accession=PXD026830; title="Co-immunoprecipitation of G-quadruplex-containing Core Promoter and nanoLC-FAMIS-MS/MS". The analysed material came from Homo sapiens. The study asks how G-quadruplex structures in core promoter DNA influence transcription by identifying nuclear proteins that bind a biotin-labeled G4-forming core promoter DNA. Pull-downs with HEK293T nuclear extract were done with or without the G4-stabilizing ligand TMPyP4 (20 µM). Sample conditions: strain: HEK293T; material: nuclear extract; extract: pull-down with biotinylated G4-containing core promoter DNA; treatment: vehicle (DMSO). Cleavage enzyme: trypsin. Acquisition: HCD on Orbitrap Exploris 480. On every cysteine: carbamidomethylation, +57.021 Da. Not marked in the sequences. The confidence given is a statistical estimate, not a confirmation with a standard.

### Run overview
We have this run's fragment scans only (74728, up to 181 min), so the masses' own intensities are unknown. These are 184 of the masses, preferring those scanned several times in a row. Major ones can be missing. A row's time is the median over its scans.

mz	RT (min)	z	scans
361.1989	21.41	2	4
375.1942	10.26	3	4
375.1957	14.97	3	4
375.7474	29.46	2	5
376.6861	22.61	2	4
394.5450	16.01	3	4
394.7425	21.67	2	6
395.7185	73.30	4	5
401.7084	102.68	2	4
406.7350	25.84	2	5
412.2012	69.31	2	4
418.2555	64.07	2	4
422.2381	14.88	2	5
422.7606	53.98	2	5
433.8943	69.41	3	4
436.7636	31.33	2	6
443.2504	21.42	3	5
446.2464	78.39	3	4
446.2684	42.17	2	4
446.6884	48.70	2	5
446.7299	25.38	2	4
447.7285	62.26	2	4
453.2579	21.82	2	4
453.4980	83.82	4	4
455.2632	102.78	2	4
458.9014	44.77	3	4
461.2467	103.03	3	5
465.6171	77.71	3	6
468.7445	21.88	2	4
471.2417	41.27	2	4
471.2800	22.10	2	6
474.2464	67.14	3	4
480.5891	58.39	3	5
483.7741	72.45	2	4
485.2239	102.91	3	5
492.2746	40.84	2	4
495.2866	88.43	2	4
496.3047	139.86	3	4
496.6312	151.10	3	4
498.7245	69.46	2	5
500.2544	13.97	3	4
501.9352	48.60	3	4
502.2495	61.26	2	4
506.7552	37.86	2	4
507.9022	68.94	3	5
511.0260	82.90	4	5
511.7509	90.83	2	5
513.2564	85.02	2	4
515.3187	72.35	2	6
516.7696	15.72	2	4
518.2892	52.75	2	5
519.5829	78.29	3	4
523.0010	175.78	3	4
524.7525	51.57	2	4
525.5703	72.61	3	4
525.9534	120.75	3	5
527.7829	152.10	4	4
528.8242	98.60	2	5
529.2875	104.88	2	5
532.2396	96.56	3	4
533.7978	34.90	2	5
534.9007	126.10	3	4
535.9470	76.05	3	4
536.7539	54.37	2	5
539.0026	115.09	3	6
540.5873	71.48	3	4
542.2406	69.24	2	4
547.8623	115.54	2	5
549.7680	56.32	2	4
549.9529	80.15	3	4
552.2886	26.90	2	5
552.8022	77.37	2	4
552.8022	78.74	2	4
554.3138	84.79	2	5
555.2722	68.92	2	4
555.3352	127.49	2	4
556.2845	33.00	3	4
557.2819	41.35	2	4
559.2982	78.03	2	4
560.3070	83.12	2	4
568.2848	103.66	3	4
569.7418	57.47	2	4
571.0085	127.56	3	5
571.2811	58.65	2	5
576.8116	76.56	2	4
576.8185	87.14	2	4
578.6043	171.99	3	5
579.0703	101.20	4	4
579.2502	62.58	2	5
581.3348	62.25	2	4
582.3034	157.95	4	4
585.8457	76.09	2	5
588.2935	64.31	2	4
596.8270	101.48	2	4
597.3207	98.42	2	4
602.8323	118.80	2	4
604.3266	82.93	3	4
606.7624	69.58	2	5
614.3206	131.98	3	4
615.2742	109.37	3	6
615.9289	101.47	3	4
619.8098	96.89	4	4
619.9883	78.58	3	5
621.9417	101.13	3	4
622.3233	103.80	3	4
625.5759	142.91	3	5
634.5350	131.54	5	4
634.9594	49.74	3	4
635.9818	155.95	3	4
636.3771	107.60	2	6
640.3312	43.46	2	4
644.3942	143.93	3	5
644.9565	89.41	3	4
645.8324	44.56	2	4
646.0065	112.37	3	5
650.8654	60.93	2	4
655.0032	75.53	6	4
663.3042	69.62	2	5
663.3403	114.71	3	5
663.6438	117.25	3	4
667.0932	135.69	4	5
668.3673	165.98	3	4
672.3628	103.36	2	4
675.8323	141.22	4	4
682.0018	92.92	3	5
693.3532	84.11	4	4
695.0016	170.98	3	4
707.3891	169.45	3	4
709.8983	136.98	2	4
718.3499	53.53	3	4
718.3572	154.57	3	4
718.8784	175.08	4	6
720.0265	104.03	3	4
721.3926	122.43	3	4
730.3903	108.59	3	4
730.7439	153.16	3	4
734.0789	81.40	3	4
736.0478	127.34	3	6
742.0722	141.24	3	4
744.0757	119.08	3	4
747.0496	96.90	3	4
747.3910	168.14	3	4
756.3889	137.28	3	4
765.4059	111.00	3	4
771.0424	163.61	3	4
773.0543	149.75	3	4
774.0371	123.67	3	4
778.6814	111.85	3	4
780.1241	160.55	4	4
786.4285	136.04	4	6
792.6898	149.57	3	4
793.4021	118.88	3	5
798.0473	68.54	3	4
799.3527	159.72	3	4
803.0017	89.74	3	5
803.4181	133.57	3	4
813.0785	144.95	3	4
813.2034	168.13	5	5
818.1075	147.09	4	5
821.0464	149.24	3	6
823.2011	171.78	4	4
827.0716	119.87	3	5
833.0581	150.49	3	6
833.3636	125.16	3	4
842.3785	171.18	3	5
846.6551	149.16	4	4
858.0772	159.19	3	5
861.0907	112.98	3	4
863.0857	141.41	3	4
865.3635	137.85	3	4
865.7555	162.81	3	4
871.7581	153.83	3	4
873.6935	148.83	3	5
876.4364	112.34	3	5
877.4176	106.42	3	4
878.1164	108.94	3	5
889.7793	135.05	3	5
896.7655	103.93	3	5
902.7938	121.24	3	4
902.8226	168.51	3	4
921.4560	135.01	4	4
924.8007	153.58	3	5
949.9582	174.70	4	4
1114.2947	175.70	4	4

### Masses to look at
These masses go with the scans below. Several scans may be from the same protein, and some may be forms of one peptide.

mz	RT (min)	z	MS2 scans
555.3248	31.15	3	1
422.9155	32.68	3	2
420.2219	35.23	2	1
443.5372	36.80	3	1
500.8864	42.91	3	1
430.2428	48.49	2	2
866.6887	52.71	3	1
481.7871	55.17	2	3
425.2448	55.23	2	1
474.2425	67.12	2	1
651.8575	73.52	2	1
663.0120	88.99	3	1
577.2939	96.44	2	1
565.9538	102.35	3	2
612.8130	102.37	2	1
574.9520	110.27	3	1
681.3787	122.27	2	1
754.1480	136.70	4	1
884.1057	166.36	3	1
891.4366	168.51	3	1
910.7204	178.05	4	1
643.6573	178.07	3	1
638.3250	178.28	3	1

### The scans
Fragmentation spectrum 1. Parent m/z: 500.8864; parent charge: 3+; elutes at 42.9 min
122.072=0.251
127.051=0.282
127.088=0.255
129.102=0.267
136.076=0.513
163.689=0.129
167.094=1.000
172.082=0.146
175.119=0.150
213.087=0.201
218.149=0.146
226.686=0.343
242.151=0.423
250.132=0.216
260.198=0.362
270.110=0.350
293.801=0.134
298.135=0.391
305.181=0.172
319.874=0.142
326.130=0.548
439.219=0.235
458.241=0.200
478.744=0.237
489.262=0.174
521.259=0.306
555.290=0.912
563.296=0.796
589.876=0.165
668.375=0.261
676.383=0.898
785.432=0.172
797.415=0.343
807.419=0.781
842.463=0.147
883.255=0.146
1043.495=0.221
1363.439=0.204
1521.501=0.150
Putative peptide: GDMGPDMELPSHSK (90%)
Identified fragments: 129.102 [y1-H2O], 458.241 [y4], 555.290 [y5], 668.375 [y6], 797.415 [y7], 1043.495 [y9]

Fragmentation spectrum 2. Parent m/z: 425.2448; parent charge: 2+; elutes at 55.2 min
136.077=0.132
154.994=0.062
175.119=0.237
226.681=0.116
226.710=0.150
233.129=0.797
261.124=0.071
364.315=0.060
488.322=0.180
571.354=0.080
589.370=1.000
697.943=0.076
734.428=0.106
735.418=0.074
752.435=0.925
Putative peptide: PYTTVLR (99%)
Identified fragments: 136.077 [imm(Y)], 175.119 [y1], 233.129 [a2], 261.124 [b2], 488.322 [y4], 571.354 [y5-H2O], 589.370 [y5], 734.428 [y6-H2O], 752.435 [y6]

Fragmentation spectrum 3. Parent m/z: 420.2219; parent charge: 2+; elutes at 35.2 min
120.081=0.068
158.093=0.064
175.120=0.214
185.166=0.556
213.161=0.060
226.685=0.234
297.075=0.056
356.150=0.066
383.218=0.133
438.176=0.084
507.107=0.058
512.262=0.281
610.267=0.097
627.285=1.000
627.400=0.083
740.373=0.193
Putative peptide: VLEDAHR (95%)
Identified fragments: 158.093 [y1-NH3], 175.120 [y1], 185.166 [a2], 213.161 [b2], 383.218 [y3], 610.267 [y5-NH3], 627.285 [y5], 740.373 [y6]

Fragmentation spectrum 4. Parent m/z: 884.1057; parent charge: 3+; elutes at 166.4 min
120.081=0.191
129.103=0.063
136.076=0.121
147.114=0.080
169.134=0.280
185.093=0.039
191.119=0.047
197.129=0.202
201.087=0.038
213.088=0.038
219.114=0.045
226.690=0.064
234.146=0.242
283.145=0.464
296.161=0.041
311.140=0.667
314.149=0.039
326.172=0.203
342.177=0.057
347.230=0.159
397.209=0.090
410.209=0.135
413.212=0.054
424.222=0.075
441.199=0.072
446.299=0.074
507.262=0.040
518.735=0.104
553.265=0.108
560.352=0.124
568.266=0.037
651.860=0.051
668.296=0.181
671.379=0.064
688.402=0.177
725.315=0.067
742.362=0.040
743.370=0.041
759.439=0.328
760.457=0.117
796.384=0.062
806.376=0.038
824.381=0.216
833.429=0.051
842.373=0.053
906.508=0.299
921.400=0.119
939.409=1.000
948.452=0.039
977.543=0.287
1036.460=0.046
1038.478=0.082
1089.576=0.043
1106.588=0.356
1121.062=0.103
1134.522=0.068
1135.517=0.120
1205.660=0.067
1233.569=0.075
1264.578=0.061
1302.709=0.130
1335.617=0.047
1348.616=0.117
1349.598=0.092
Putative peptide: FYVPPTQEDGVDPVEAFAQNVLSK (99%)
Identified fragments: 120.081 [imm(F)], 129.103 [y1-H2O], 136.076 [imm(Y)], 147.114 [y1], 169.134 [VP-CO internal], 185.093 [DP-CO internal], 191.119 [AF-CO internal], 197.129 [VP internal], 201.087 [EA internal], 213.088 [DP internal], 219.114 [AF internal], 234.146 [y2], 283.145 [a2], 296.161 [PPT internal], 311.140 [b2], 314.149 [AQN internal], 326.172 [PVE internal], 342.177 [QNV internal], 347.230 [y3], 397.209 [PVEA internal], 410.209 [b3], 424.222 [PPTQ internal], 441.199 [DPVE internal], 446.299 [y4], 507.262 [b4], 553.265 [PPTQE internal], 651.860 [y12++], 668.296 [PPTQED internal], 671.379 [y6-NH3], 688.402 [y6], 759.439 [y7], 833.429 [b7], 906.508 [y8], 977.543 [y9], 1106.588 [y10], 1121.062 [y21++], 1134.522 [b10], 1205.660 [y11], 1302.709 [y12], 1348.616 [b12]

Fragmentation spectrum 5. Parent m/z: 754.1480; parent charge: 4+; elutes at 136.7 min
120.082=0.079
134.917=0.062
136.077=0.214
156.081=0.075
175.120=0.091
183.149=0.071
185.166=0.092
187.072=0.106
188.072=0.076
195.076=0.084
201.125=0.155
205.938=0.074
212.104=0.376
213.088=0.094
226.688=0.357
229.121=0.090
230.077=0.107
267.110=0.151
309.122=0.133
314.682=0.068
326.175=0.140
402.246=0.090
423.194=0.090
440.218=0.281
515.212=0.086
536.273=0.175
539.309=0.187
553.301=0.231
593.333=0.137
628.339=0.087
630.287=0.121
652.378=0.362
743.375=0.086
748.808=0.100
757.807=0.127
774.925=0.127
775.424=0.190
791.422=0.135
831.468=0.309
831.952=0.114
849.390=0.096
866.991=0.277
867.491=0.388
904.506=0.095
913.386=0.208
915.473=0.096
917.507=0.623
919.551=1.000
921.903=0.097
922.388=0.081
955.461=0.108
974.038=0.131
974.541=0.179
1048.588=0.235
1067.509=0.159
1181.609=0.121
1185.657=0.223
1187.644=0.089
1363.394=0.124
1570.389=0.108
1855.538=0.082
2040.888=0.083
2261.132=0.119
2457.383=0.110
Putative peptide: NPDILVGENDLTALSYLHEPAVLHNLR (99%)
Identified fragments: 136.077 [imm(Y)], 175.120 [y1], 187.072 [GE internal], 195.076 [b2-NH3], 201.125 [LS internal], 212.104 [b2], 213.088 [PD internal], 229.121 [DI internal], 230.077 [ND internal], 267.110 [HE internal], 309.122 [b3-H2O], 326.175 [PDI internal], 402.246 [y3], 423.194 [b4-NH3], 440.218 [b4], 536.273 [b5-NH3], 539.309 [y4], 553.301 [b5], 593.333 [y10++], 652.378 [b6], 774.925 [y13++], 775.424 [y13++ M+1], 831.468 [y14++], 866.991 [y15++], 867.491 [y15++ M+1], 917.507 [y16++], 919.551 [y8], 974.038 [y17++], 974.541 [y17++ M+1], 1048.588 [y9], 1067.509 [b10], 1181.609 [b22++], 1185.657 [y10]

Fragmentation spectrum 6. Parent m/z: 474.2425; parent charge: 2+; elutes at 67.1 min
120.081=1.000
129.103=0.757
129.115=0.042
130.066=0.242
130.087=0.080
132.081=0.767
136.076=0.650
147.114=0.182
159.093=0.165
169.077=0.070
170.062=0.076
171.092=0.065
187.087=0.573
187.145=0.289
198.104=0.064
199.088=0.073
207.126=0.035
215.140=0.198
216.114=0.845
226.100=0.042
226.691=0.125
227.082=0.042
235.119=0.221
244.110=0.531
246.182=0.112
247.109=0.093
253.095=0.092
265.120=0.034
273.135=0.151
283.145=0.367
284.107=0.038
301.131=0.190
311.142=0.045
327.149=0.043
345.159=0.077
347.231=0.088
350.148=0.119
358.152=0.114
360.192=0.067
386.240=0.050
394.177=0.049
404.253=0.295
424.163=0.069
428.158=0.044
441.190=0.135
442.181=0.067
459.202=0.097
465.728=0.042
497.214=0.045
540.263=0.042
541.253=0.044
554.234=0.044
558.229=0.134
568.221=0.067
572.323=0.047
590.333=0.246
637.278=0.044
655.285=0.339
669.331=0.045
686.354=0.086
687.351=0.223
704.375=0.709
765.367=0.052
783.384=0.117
Putative peptide: GWNWGTVK (99%)
Identified fragments: 129.103 [y1-H2O], 130.087 [y1-NH3], 147.114 [y1], 159.093 [imm(W)], 216.114 [a2], 226.100 [b2-H2O], 244.110 [b2], 246.182 [y2], 327.149 [WGT-H2O internal], 345.159 [WGT internal], 347.231 [y3], 358.152 [b3], 386.240 [y4-H2O], 404.253 [y4], 459.202 [NWGT internal], 465.728 [parent-NH3++], 572.323 [y5-H2O], 590.333 [y5], 687.351 [y6-NH3], 704.375 [y6]

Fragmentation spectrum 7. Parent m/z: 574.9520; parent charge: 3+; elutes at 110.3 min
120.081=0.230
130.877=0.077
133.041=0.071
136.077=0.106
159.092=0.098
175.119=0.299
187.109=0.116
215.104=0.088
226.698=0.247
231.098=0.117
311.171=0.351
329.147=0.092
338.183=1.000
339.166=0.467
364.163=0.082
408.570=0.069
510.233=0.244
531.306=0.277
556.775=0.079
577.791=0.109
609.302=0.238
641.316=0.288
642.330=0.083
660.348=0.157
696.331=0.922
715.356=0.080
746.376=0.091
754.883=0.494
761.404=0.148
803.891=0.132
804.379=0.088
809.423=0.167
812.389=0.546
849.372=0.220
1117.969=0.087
Putative peptide: VDNIQAGELTEGIWR with a sodium ion in place of a proton (+21.982 Da); the site is not settled (90%)
Identified fragments: 159.092 [imm(W)], 175.119 [y1], 187.109 [a2], 215.104 [b2], 329.147 [b3], 531.306 [y4], 641.316 [b6], 642.330 [y5-H2O], 660.348 [y5], 746.376 [y13-NH3++], 754.883 [y13++], 761.404 [y6], 803.891 [y14-NH3++], 812.389 [y14++], 849.372 [b8]

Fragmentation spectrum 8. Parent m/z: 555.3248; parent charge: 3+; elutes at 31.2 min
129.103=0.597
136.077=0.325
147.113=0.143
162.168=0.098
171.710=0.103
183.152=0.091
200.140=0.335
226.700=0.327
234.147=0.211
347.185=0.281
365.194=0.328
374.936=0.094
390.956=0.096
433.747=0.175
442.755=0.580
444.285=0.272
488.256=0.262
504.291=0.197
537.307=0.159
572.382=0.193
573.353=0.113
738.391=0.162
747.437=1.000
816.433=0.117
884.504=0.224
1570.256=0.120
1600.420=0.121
Putative peptide: KLATATETYIKPISK (90%)
Identified fragments: 129.103 [y1-H2O], 136.077 [imm(Y)], 147.113 [y1], 234.147 [y2], 444.285 [y4], 572.382 [y5]

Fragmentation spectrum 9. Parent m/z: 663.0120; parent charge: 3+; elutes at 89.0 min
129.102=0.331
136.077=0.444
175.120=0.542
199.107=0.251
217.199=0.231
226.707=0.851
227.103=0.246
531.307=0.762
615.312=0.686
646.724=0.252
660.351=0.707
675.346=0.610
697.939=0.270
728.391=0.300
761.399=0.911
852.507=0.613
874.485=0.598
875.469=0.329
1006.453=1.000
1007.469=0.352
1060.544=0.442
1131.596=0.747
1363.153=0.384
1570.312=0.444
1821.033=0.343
Against scan 7, the neutral mass is about 264.18 Da heavier. Recurring here: scan 7's y1, y4, y5 and y6.
Putative peptide: TGKVDNIQAGELTEGIWR (99%)
Identified fragments: 175.120 [y1], 531.307 [y4], 615.312 [b6], 660.351 [y5], 728.391 [b7], 761.399 [y6], 874.485 [y7], 1060.544 [y9], 1131.596 [y10]

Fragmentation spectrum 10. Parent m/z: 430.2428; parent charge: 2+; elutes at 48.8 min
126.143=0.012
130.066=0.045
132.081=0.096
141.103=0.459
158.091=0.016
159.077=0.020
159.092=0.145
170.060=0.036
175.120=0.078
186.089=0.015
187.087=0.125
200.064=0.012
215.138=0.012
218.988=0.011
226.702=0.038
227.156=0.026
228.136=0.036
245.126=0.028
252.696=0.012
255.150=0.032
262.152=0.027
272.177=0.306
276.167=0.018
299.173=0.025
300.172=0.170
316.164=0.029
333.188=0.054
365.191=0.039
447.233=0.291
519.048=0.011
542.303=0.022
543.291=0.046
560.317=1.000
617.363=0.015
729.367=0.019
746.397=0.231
Putative peptide: LWLNASR (99%)
Identified fragments: 158.091 [y1-NH3], 159.077 [AS internal], 159.092 [imm(W)], 175.120 [y1], 186.089 [NA internal], 228.136 [LN internal], 245.126 [y2-NH3], 262.152 [y2], 272.177 [a2], 299.173 [LNA internal], 300.172 [b2], 316.164 [y3-NH3], 333.188 [y3], 365.191 [y6-NH3++], 447.233 [y4], 542.303 [y5-H2O], 543.291 [y5-NH3], 560.317 [y5], 729.367 [y6-NH3], 746.397 [y6]

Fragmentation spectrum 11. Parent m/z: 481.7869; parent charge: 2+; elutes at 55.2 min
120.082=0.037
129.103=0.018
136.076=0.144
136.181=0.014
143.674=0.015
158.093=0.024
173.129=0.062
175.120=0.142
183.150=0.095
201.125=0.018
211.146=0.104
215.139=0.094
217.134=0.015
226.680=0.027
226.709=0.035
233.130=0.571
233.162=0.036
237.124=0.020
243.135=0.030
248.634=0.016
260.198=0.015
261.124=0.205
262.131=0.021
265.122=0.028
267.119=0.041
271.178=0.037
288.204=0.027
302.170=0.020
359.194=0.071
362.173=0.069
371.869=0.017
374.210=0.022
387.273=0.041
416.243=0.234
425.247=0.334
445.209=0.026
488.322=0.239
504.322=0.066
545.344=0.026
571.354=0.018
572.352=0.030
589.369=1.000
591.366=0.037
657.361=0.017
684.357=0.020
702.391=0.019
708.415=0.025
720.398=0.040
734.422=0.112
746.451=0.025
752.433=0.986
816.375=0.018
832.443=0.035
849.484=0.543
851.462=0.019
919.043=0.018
Compared with scan 2, the neutral mass is about 113.08 Da heavier. Shared peaks include that scan's y1, y4, y5 and y6. Shifted by that mass: scan 2's b2 to 374.210 (b3 here).
Putative peptide: IPYTTVLR (99%)
Identified fragments: 136.076 [imm(Y)], 158.093 [y1-NH3], 173.129 [TV-CO internal], 175.120 [y1], 183.150 [a2], 201.125 [TV internal], 211.146 [b2], 233.130 [PY-CO internal], 237.124 [YT-CO internal], 261.124 [PY internal], 265.122 [YT internal], 271.178 [y2-NH3], 288.204 [y2], 302.170 [TTV internal], 362.173 [PYT internal], 374.210 [b3], 387.273 [y3], 416.243 [y7-H2O++], 425.247 [y7++], 488.322 [y4], 571.354 [y5-H2O], 589.369 [y5], 657.361 [b6-H2O], 734.422 [y6-H2O], 752.433 [y6], 849.484 [y7]

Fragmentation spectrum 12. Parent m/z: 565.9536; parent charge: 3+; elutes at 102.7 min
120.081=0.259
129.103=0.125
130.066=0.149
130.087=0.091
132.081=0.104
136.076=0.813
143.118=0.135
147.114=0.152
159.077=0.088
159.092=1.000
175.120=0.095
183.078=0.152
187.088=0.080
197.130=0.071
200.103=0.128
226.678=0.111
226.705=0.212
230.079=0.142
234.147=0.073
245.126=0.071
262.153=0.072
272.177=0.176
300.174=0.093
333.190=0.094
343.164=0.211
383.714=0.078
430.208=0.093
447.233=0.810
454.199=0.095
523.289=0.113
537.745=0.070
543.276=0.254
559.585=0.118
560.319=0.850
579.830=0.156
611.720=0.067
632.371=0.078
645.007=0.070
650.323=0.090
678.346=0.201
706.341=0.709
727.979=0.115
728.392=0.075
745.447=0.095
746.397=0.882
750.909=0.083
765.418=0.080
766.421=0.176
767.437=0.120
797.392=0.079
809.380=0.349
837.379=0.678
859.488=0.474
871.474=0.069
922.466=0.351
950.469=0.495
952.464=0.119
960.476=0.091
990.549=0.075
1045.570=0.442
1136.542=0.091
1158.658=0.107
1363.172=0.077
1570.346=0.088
Compared with scan 10, this peptide measures about 836.37 Da heavier. Recurring here: that scan's y1, y2, y3, y4, y5 and y6. Moved by the same mass: that scan's b2 to 1136.542 (b9 here).
Putative peptide: RPMSAYMLWLNASR (99%)
Identified fragments: 136.076 [imm(Y)], 159.077 [SA internal], 159.092 [imm(W)], 175.120 [y1], 245.126 [y2-NH3], 262.153 [y2], 272.177 [LW-CO internal], 300.174 [LW internal], 333.190 [y3], 430.208 [y4-NH3], 447.233 [y4], 543.276 [b5], 560.319 [y5], 678.346 [a6], 706.341 [b6], 728.392 [y6-H2O], 746.397 [y6], 809.380 [a7], 837.379 [b7], 859.488 [y7], 922.466 [a8], 950.469 [b8], 1136.542 [b9]

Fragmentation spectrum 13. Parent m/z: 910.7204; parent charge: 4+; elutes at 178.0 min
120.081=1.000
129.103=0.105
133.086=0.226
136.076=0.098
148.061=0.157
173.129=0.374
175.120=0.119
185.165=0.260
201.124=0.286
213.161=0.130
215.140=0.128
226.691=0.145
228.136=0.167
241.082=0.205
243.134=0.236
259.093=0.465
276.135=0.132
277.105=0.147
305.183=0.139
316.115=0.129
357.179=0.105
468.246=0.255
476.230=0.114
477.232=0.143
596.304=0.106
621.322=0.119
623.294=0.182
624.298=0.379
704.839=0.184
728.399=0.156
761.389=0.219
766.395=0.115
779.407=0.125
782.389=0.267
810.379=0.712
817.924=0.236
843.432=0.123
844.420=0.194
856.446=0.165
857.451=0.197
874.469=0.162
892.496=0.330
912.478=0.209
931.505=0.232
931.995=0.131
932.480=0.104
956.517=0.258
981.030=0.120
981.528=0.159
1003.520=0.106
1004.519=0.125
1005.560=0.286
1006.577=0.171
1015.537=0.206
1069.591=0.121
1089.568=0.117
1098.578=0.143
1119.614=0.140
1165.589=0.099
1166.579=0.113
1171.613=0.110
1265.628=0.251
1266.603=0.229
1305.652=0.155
Putative peptide: SLVLHDNLINLDTDMVSSTVFQQILDFIYTGK (90%)
Identified fragments: 120.081 [imm(F)], 129.103 [y1-H2O], 136.076 [imm(Y)], 173.129 [a2], 201.124 [b2], 305.183 [y3], 468.246 [y4], 728.399 [y6], 761.389 [b7-H2O], 779.407 [b7], 782.389 [b14++], 843.432 [y7], 874.469 [b8-H2O], 892.496 [b8], 932.480 [b17-NH3++], 956.517 [y8], 1005.560 [b9], 1069.591 [y9], 1119.614 [b10]

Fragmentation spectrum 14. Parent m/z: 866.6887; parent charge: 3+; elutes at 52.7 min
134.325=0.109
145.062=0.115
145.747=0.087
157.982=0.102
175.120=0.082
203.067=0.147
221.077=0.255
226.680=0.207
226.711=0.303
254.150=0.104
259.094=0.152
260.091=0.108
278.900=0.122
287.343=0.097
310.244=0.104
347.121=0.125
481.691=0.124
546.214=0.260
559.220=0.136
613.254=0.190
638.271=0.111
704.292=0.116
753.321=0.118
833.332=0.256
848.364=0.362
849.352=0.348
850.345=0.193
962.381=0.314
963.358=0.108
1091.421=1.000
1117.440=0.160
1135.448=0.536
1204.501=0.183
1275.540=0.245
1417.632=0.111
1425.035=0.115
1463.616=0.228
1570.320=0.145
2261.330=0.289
Putative peptide: RSEDSEEEELASTPPSSEDSASGSD (90%)
Identified fragments: 145.062 [SG internal], 203.067 [y2-H2O], 221.077 [y2], 259.094 [EE internal], 260.091 [y3-H2O], 347.121 [y4-H2O], 481.691 [b8++], 546.214 [b9++], 613.254 [PPSSED internal], 638.271 [b11++], 704.292 [b6], 833.332 [b7], 962.381 [b8], 1091.421 [b9], 1117.440 [y12-H2O], 1135.448 [y12], 1204.501 [b10], 1275.540 [b11], 1463.616 [b13]

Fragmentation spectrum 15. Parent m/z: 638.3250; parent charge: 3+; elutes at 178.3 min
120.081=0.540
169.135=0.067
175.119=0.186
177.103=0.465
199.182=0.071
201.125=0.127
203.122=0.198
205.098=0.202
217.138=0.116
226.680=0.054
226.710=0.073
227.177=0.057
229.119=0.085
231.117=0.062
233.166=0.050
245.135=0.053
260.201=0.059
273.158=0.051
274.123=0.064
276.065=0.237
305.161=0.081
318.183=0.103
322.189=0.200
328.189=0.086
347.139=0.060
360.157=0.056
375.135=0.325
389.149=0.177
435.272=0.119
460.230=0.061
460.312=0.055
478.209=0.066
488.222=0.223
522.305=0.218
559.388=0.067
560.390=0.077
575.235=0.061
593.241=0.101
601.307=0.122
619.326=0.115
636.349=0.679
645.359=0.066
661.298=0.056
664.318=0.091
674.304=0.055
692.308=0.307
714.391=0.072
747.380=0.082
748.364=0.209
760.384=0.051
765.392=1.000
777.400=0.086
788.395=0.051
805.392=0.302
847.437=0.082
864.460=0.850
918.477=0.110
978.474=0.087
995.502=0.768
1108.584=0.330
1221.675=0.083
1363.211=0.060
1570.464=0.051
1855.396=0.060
Putative peptide: GFLCDVIIMVENSIFR (99%)
Identified fragments: 120.081 [imm(F)], 175.119 [y1], 177.103 [a2], 199.182 [II-CO internal], 201.125 [SI internal], 203.122 [MV-CO internal], 205.098 [b2], 217.138 [IM-CO internal], 227.177 [II internal], 229.119 [VE internal], 231.117 [MV internal], 245.135 [IM internal], 274.123 [LC internal], 276.065 [CD internal], 305.161 [y2-NH3], 318.183 [b3], 322.189 [y2], 328.189 [DVI internal], 360.157 [MVE internal], 375.135 [CDV internal], 389.149 [LCD internal], 435.272 [y3], 478.209 [b4], 488.222 [LCDV internal], 522.305 [y4], 575.235 [b5-H2O], 593.241 [b5], 619.326 [y5-NH3], 636.349 [y5], 664.318 [a6], 674.304 [b6-H2O], 692.308 [b6], 747.380 [y6-H2O], 748.364 [y6-NH3], 765.392 [y6], 777.400 [a7], 805.392 [b7], 847.437 [y7-NH3], 864.460 [y7], 918.477 [b8], 978.474 [y8-NH3], 995.502 [y8], 1108.584 [y9], 1221.675 [y10]

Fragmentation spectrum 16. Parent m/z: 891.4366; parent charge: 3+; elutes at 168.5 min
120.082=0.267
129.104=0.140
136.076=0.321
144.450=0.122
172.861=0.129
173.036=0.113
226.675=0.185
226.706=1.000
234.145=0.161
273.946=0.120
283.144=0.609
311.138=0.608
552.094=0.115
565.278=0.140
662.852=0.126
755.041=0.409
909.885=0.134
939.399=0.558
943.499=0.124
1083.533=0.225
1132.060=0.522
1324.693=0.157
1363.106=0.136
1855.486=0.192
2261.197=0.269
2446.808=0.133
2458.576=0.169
Putative peptide: FYVPPTQEDGVDPVEAFAQNVLSK with a sodium ion in place of a proton (+21.982 Da) (unlocalised) (40%); something unlisted (60%)
Identified fragments: 120.082 [imm(F)], 129.104 [y1-H2O], 136.076 [imm(Y)], 234.145 [y2], 283.144 [a2], 311.138 [b2], 662.852 [y12++], 755.041 [y21+++], 1083.533 [y20++], 1132.060 [y21++], 1324.693 [y12]

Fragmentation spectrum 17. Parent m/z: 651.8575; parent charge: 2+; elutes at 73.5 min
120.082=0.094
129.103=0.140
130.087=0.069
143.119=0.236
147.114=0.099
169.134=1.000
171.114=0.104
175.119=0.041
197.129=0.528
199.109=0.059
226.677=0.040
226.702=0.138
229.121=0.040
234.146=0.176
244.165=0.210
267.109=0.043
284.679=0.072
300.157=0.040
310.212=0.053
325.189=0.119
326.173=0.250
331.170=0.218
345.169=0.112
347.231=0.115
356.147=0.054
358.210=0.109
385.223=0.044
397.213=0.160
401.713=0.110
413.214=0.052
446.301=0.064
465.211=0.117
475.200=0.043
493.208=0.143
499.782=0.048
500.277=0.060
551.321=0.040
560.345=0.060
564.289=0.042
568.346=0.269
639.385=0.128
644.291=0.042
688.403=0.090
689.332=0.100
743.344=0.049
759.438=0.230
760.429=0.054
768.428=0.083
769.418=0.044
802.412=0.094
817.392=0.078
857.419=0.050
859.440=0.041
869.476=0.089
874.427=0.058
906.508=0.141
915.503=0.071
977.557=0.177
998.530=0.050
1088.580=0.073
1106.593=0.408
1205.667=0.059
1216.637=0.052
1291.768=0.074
Against scan 4, this peptide measures about 1347.59 Da lighter. Recurring here: scan 4's y3, y4, y6, y7, y8, y9, y10 and y11.
Putative peptide: PVEAFAQNVLSK (99%)
Identified fragments: 120.082 [imm(F)], 129.103 [y1-H2O], 130.087 [y1-NH3], 147.114 [y1], 169.134 [a2], 197.129 [b2], 229.121 [VE internal], 234.146 [y2], 300.157 [VEA internal], 326.173 [b3], 347.231 [y3], 397.213 [b4], 413.214 [AQNV internal], 446.301 [y4], 560.345 [y5], 688.403 [y6], 759.438 [y7], 857.419 [b8], 906.508 [y8], 977.557 [y9], 1088.580 [y10-H2O], 1106.593 [y10], 1205.667 [y11]

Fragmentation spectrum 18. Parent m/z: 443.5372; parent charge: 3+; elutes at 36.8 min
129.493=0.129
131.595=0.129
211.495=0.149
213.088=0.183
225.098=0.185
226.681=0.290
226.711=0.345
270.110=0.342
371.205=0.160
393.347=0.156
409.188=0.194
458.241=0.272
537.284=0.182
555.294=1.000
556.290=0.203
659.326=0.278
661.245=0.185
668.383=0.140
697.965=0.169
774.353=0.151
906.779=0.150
Against scan 1, the neutral mass is about 172.05 Da lighter. Recurring here: scan 1's y4, y5 and y6.
Putative peptide: MGPDMELPSHSK (90%)
Identified fragments: 270.110 [GPD internal], 371.205 [y3], 409.188 [PSHS internal], 458.241 [y4], 537.284 [y5-H2O], 555.294 [y5], 661.245 [b6], 668.383 [y6]

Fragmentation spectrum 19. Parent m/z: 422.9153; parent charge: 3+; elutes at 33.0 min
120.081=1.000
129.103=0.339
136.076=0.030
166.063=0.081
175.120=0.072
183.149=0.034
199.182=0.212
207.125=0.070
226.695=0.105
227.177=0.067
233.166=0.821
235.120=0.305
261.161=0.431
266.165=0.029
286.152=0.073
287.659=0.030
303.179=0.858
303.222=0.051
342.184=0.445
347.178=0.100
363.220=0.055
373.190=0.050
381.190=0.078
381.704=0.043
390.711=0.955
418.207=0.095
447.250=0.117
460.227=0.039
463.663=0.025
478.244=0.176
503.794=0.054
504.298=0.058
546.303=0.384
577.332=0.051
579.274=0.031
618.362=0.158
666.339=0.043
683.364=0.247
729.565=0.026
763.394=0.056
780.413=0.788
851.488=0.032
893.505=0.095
Putative peptide: LFLLPHKDQR (99%)
Identified fragments: 120.081 [imm(F)], 175.120 [y1], 199.182 [LL-CO internal], 207.125 [PH-CO internal], 227.177 [LL internal], 233.166 [a2], 235.120 [PH internal], 261.161 [b2], 286.152 [y2-NH3], 303.179 [y2], 342.184 [y5++], 381.190 [HKD internal], 381.704 [y6-H2O++], 390.711 [y6++], 418.207 [y3], 447.250 [y7++], 478.244 [PHKD internal], 503.794 [y8++], 504.298 [y8++ M+1], 546.303 [y4], 577.332 [y9++], 666.339 [y5-NH3], 683.364 [y5], 763.394 [y6-NH3], 780.413 [y6], 893.505 [y7]

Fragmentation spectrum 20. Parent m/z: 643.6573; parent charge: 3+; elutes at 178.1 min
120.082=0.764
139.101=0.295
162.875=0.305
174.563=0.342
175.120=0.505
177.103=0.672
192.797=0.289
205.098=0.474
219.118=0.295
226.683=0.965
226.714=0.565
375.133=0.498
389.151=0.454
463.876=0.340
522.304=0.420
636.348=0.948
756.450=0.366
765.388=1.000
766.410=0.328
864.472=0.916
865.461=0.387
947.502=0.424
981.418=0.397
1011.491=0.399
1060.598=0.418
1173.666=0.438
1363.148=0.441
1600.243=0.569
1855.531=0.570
Against scan 15, this peptide measures about 16.00 Da heavier. Recurring here: that scan's b2, y1, y4, y5, y6 and y7. Shifted by that mass: scan 15's y8 to 1011.491.
Putative peptide: GFLCDVIIM[+15.9949]VENSIFR (90%)
Identified fragments: 120.082 [imm(F)], 175.120 [y1], 177.103 [a2], 205.098 [b2], 375.133 [CDV internal], 389.151 [LCD internal], 522.304 [y4], 636.348 [y5], 765.388 [y6], 864.472 [y7], 947.502 [y8-CH4SO], 1011.491 [y8], 1173.666 [y10-CH4SO]

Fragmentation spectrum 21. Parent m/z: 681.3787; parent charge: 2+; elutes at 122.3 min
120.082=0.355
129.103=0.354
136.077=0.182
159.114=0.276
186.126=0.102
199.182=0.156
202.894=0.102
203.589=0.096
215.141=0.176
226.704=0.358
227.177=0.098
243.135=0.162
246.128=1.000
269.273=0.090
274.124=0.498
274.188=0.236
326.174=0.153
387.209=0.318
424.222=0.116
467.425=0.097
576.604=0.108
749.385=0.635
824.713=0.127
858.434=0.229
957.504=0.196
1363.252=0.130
Putative peptide: CILLIPDIYNK (90%)
Identified fragments: 129.103 [y1-H2O], 136.077 [imm(Y)], 199.182 [IL-CO internal], 227.177 [IL internal], 246.128 [a2], 274.124 [b2], 387.209 [b3], 424.222 [y3], 749.385 [y6]

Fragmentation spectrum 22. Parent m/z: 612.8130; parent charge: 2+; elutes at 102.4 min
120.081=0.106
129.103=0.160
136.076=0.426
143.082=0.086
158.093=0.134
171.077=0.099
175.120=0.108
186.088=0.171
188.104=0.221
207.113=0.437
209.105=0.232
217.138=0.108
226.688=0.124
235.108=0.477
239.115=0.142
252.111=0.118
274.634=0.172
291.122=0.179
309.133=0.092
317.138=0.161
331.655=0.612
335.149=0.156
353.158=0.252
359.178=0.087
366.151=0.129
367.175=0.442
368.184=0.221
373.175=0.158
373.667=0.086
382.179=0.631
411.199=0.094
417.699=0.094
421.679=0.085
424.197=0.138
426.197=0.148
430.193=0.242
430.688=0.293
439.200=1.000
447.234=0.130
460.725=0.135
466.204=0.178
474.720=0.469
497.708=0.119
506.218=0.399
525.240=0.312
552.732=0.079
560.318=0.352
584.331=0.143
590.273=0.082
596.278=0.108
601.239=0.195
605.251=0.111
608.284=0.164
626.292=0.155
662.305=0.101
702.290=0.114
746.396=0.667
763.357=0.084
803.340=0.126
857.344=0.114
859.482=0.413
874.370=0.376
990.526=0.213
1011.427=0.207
Compared with scan 10, this peptide measures about 365.14 Da heavier. Shared peaks include scan 10's y1, y4, y5 and y6.
Putative peptide: AYMLWLNASR (99%)
Identified fragments: 136.076 [imm(Y)], 158.093 [y1-NH3], 175.120 [y1], 207.113 [a2], 235.108 [b2], 366.151 [b3], 447.234 [y4], 560.318 [y5], 746.396 [y6], 859.482 [y7], 990.526 [y8]

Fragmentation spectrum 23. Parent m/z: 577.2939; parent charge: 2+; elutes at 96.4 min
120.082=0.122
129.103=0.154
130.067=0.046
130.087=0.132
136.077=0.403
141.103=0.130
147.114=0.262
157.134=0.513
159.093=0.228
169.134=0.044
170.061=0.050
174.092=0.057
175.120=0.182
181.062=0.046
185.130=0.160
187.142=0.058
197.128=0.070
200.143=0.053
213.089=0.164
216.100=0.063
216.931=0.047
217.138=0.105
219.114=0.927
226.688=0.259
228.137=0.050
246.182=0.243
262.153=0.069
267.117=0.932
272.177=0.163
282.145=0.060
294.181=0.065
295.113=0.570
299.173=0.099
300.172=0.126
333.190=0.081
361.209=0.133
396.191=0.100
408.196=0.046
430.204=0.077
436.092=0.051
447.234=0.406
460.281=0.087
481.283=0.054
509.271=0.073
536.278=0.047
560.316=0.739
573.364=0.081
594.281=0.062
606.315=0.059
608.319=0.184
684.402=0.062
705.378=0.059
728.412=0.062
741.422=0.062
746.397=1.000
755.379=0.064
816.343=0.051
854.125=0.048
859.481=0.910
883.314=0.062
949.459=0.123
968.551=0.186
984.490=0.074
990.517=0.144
Compared with scan 22, the neutral mass is about 71.04 Da lighter. Recurring here: that scan's y1, y4, y5, y6, y7 and y8. Shifted by that mass: scan 22's b3 to 295.113 (b2 here).
Putative peptide: YMLWLNASR (99%)
Identified fragments: 136.077 [imm(Y)], 159.093 [imm(W)], 175.120 [y1], 228.137 [LN internal], 262.153 [y2], 267.117 [a2], 272.177 [LW-CO internal], 295.113 [b2], 299.173 [LNA internal], 300.172 [LW internal], 333.190 [y3], 408.196 [b3], 430.204 [y4-NH3], 447.234 [y4], 560.316 [y5], 594.281 [b4], 746.397 [y6], 859.481 [y7], 990.517 [y8]

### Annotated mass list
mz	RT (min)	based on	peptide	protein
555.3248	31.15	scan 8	KLATATETYIKPISK	MYO5A
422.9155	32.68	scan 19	LFLLPHKDQR	SSRP1
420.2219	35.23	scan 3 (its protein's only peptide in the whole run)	VLEDAHR	C1orf50 (rests on one peptide)
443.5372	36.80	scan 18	MGPDMELPSHSK	HIC2
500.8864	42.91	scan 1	GDMGPDMELPSHSK	HIC2
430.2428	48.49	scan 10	LWLNASR	SSRP1
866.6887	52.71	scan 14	RSEDSEEEELASTPPSSEDSASGSD	SSRP1
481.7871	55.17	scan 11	IPYTTVLR	SSRP1
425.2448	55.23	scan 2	PYTTVLR	SSRP1
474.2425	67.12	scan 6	GWNWGTVK	SSRP1
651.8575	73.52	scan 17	PVEAFAQNVLSK	SSRP1
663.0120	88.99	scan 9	TGKVDNIQAGELTEGIWR	SSRP1
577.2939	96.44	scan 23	YMLWLNASR	SSRP1
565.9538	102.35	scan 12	RPMSAYMLWLNASR	SSRP1
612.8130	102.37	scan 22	AYMLWLNASR	SSRP1
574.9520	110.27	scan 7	VDNIQAGELTEGIWR, carrying a sodium ion in place of a proton (+21.982 Da) at an undetermined site	SSRP1
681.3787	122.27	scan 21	CILLIPDIYNK	ACTR8
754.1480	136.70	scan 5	NPDILVGENDLTALSYLHEPAVLHNLR	MYO5A (or a close relative)
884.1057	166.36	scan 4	FYVPPTQEDGVDPVEAFAQNVLSK	SSRP1
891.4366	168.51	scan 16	FYVPPTQEDGVDPVEAFAQNVLSK and a sodium ion in place of a proton (+21.982 Da), position not fixed by the fragments (only a guess)	SSRP1, if the peptide is right
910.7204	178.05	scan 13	SLVLHDNLINLDTDMVSSTVFQQILDFIYTGK	HIC2
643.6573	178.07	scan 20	GFLCDVIIM[+15.9949]VENSIFR	HIC2
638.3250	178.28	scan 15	GFLCDVIIMVENSIFR	HIC2

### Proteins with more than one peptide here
- Scans 1, 13, 15, 18 and 20: 4 peptides of Hypermethylated in cancer 2 protein (HIC2, Q96JB3). These scans cover residues 17-30, 43-58 and 73-104 of its 615 residues.
- Scans 2, 4, 6, 7, 9, 10, 11, 12, 14, 17, 19, 22 and 23: 13 peptides of FACT complex subunit SSRP1 (SSRP1, Q08945). These scans cover residues 37-54, 106-113, 165-188, 234-251, 549-562 and 684-708 of its 709 residues. Scan 16 may belong here too.
- Scans 5 and 8: 2 peptides of Unconventional myosin-Va (MYO5A, Q9Y4I1). These scans cover residues 64-90 and 379-393 of its 1855 residues. 1 of the peptides could also come from a close relative.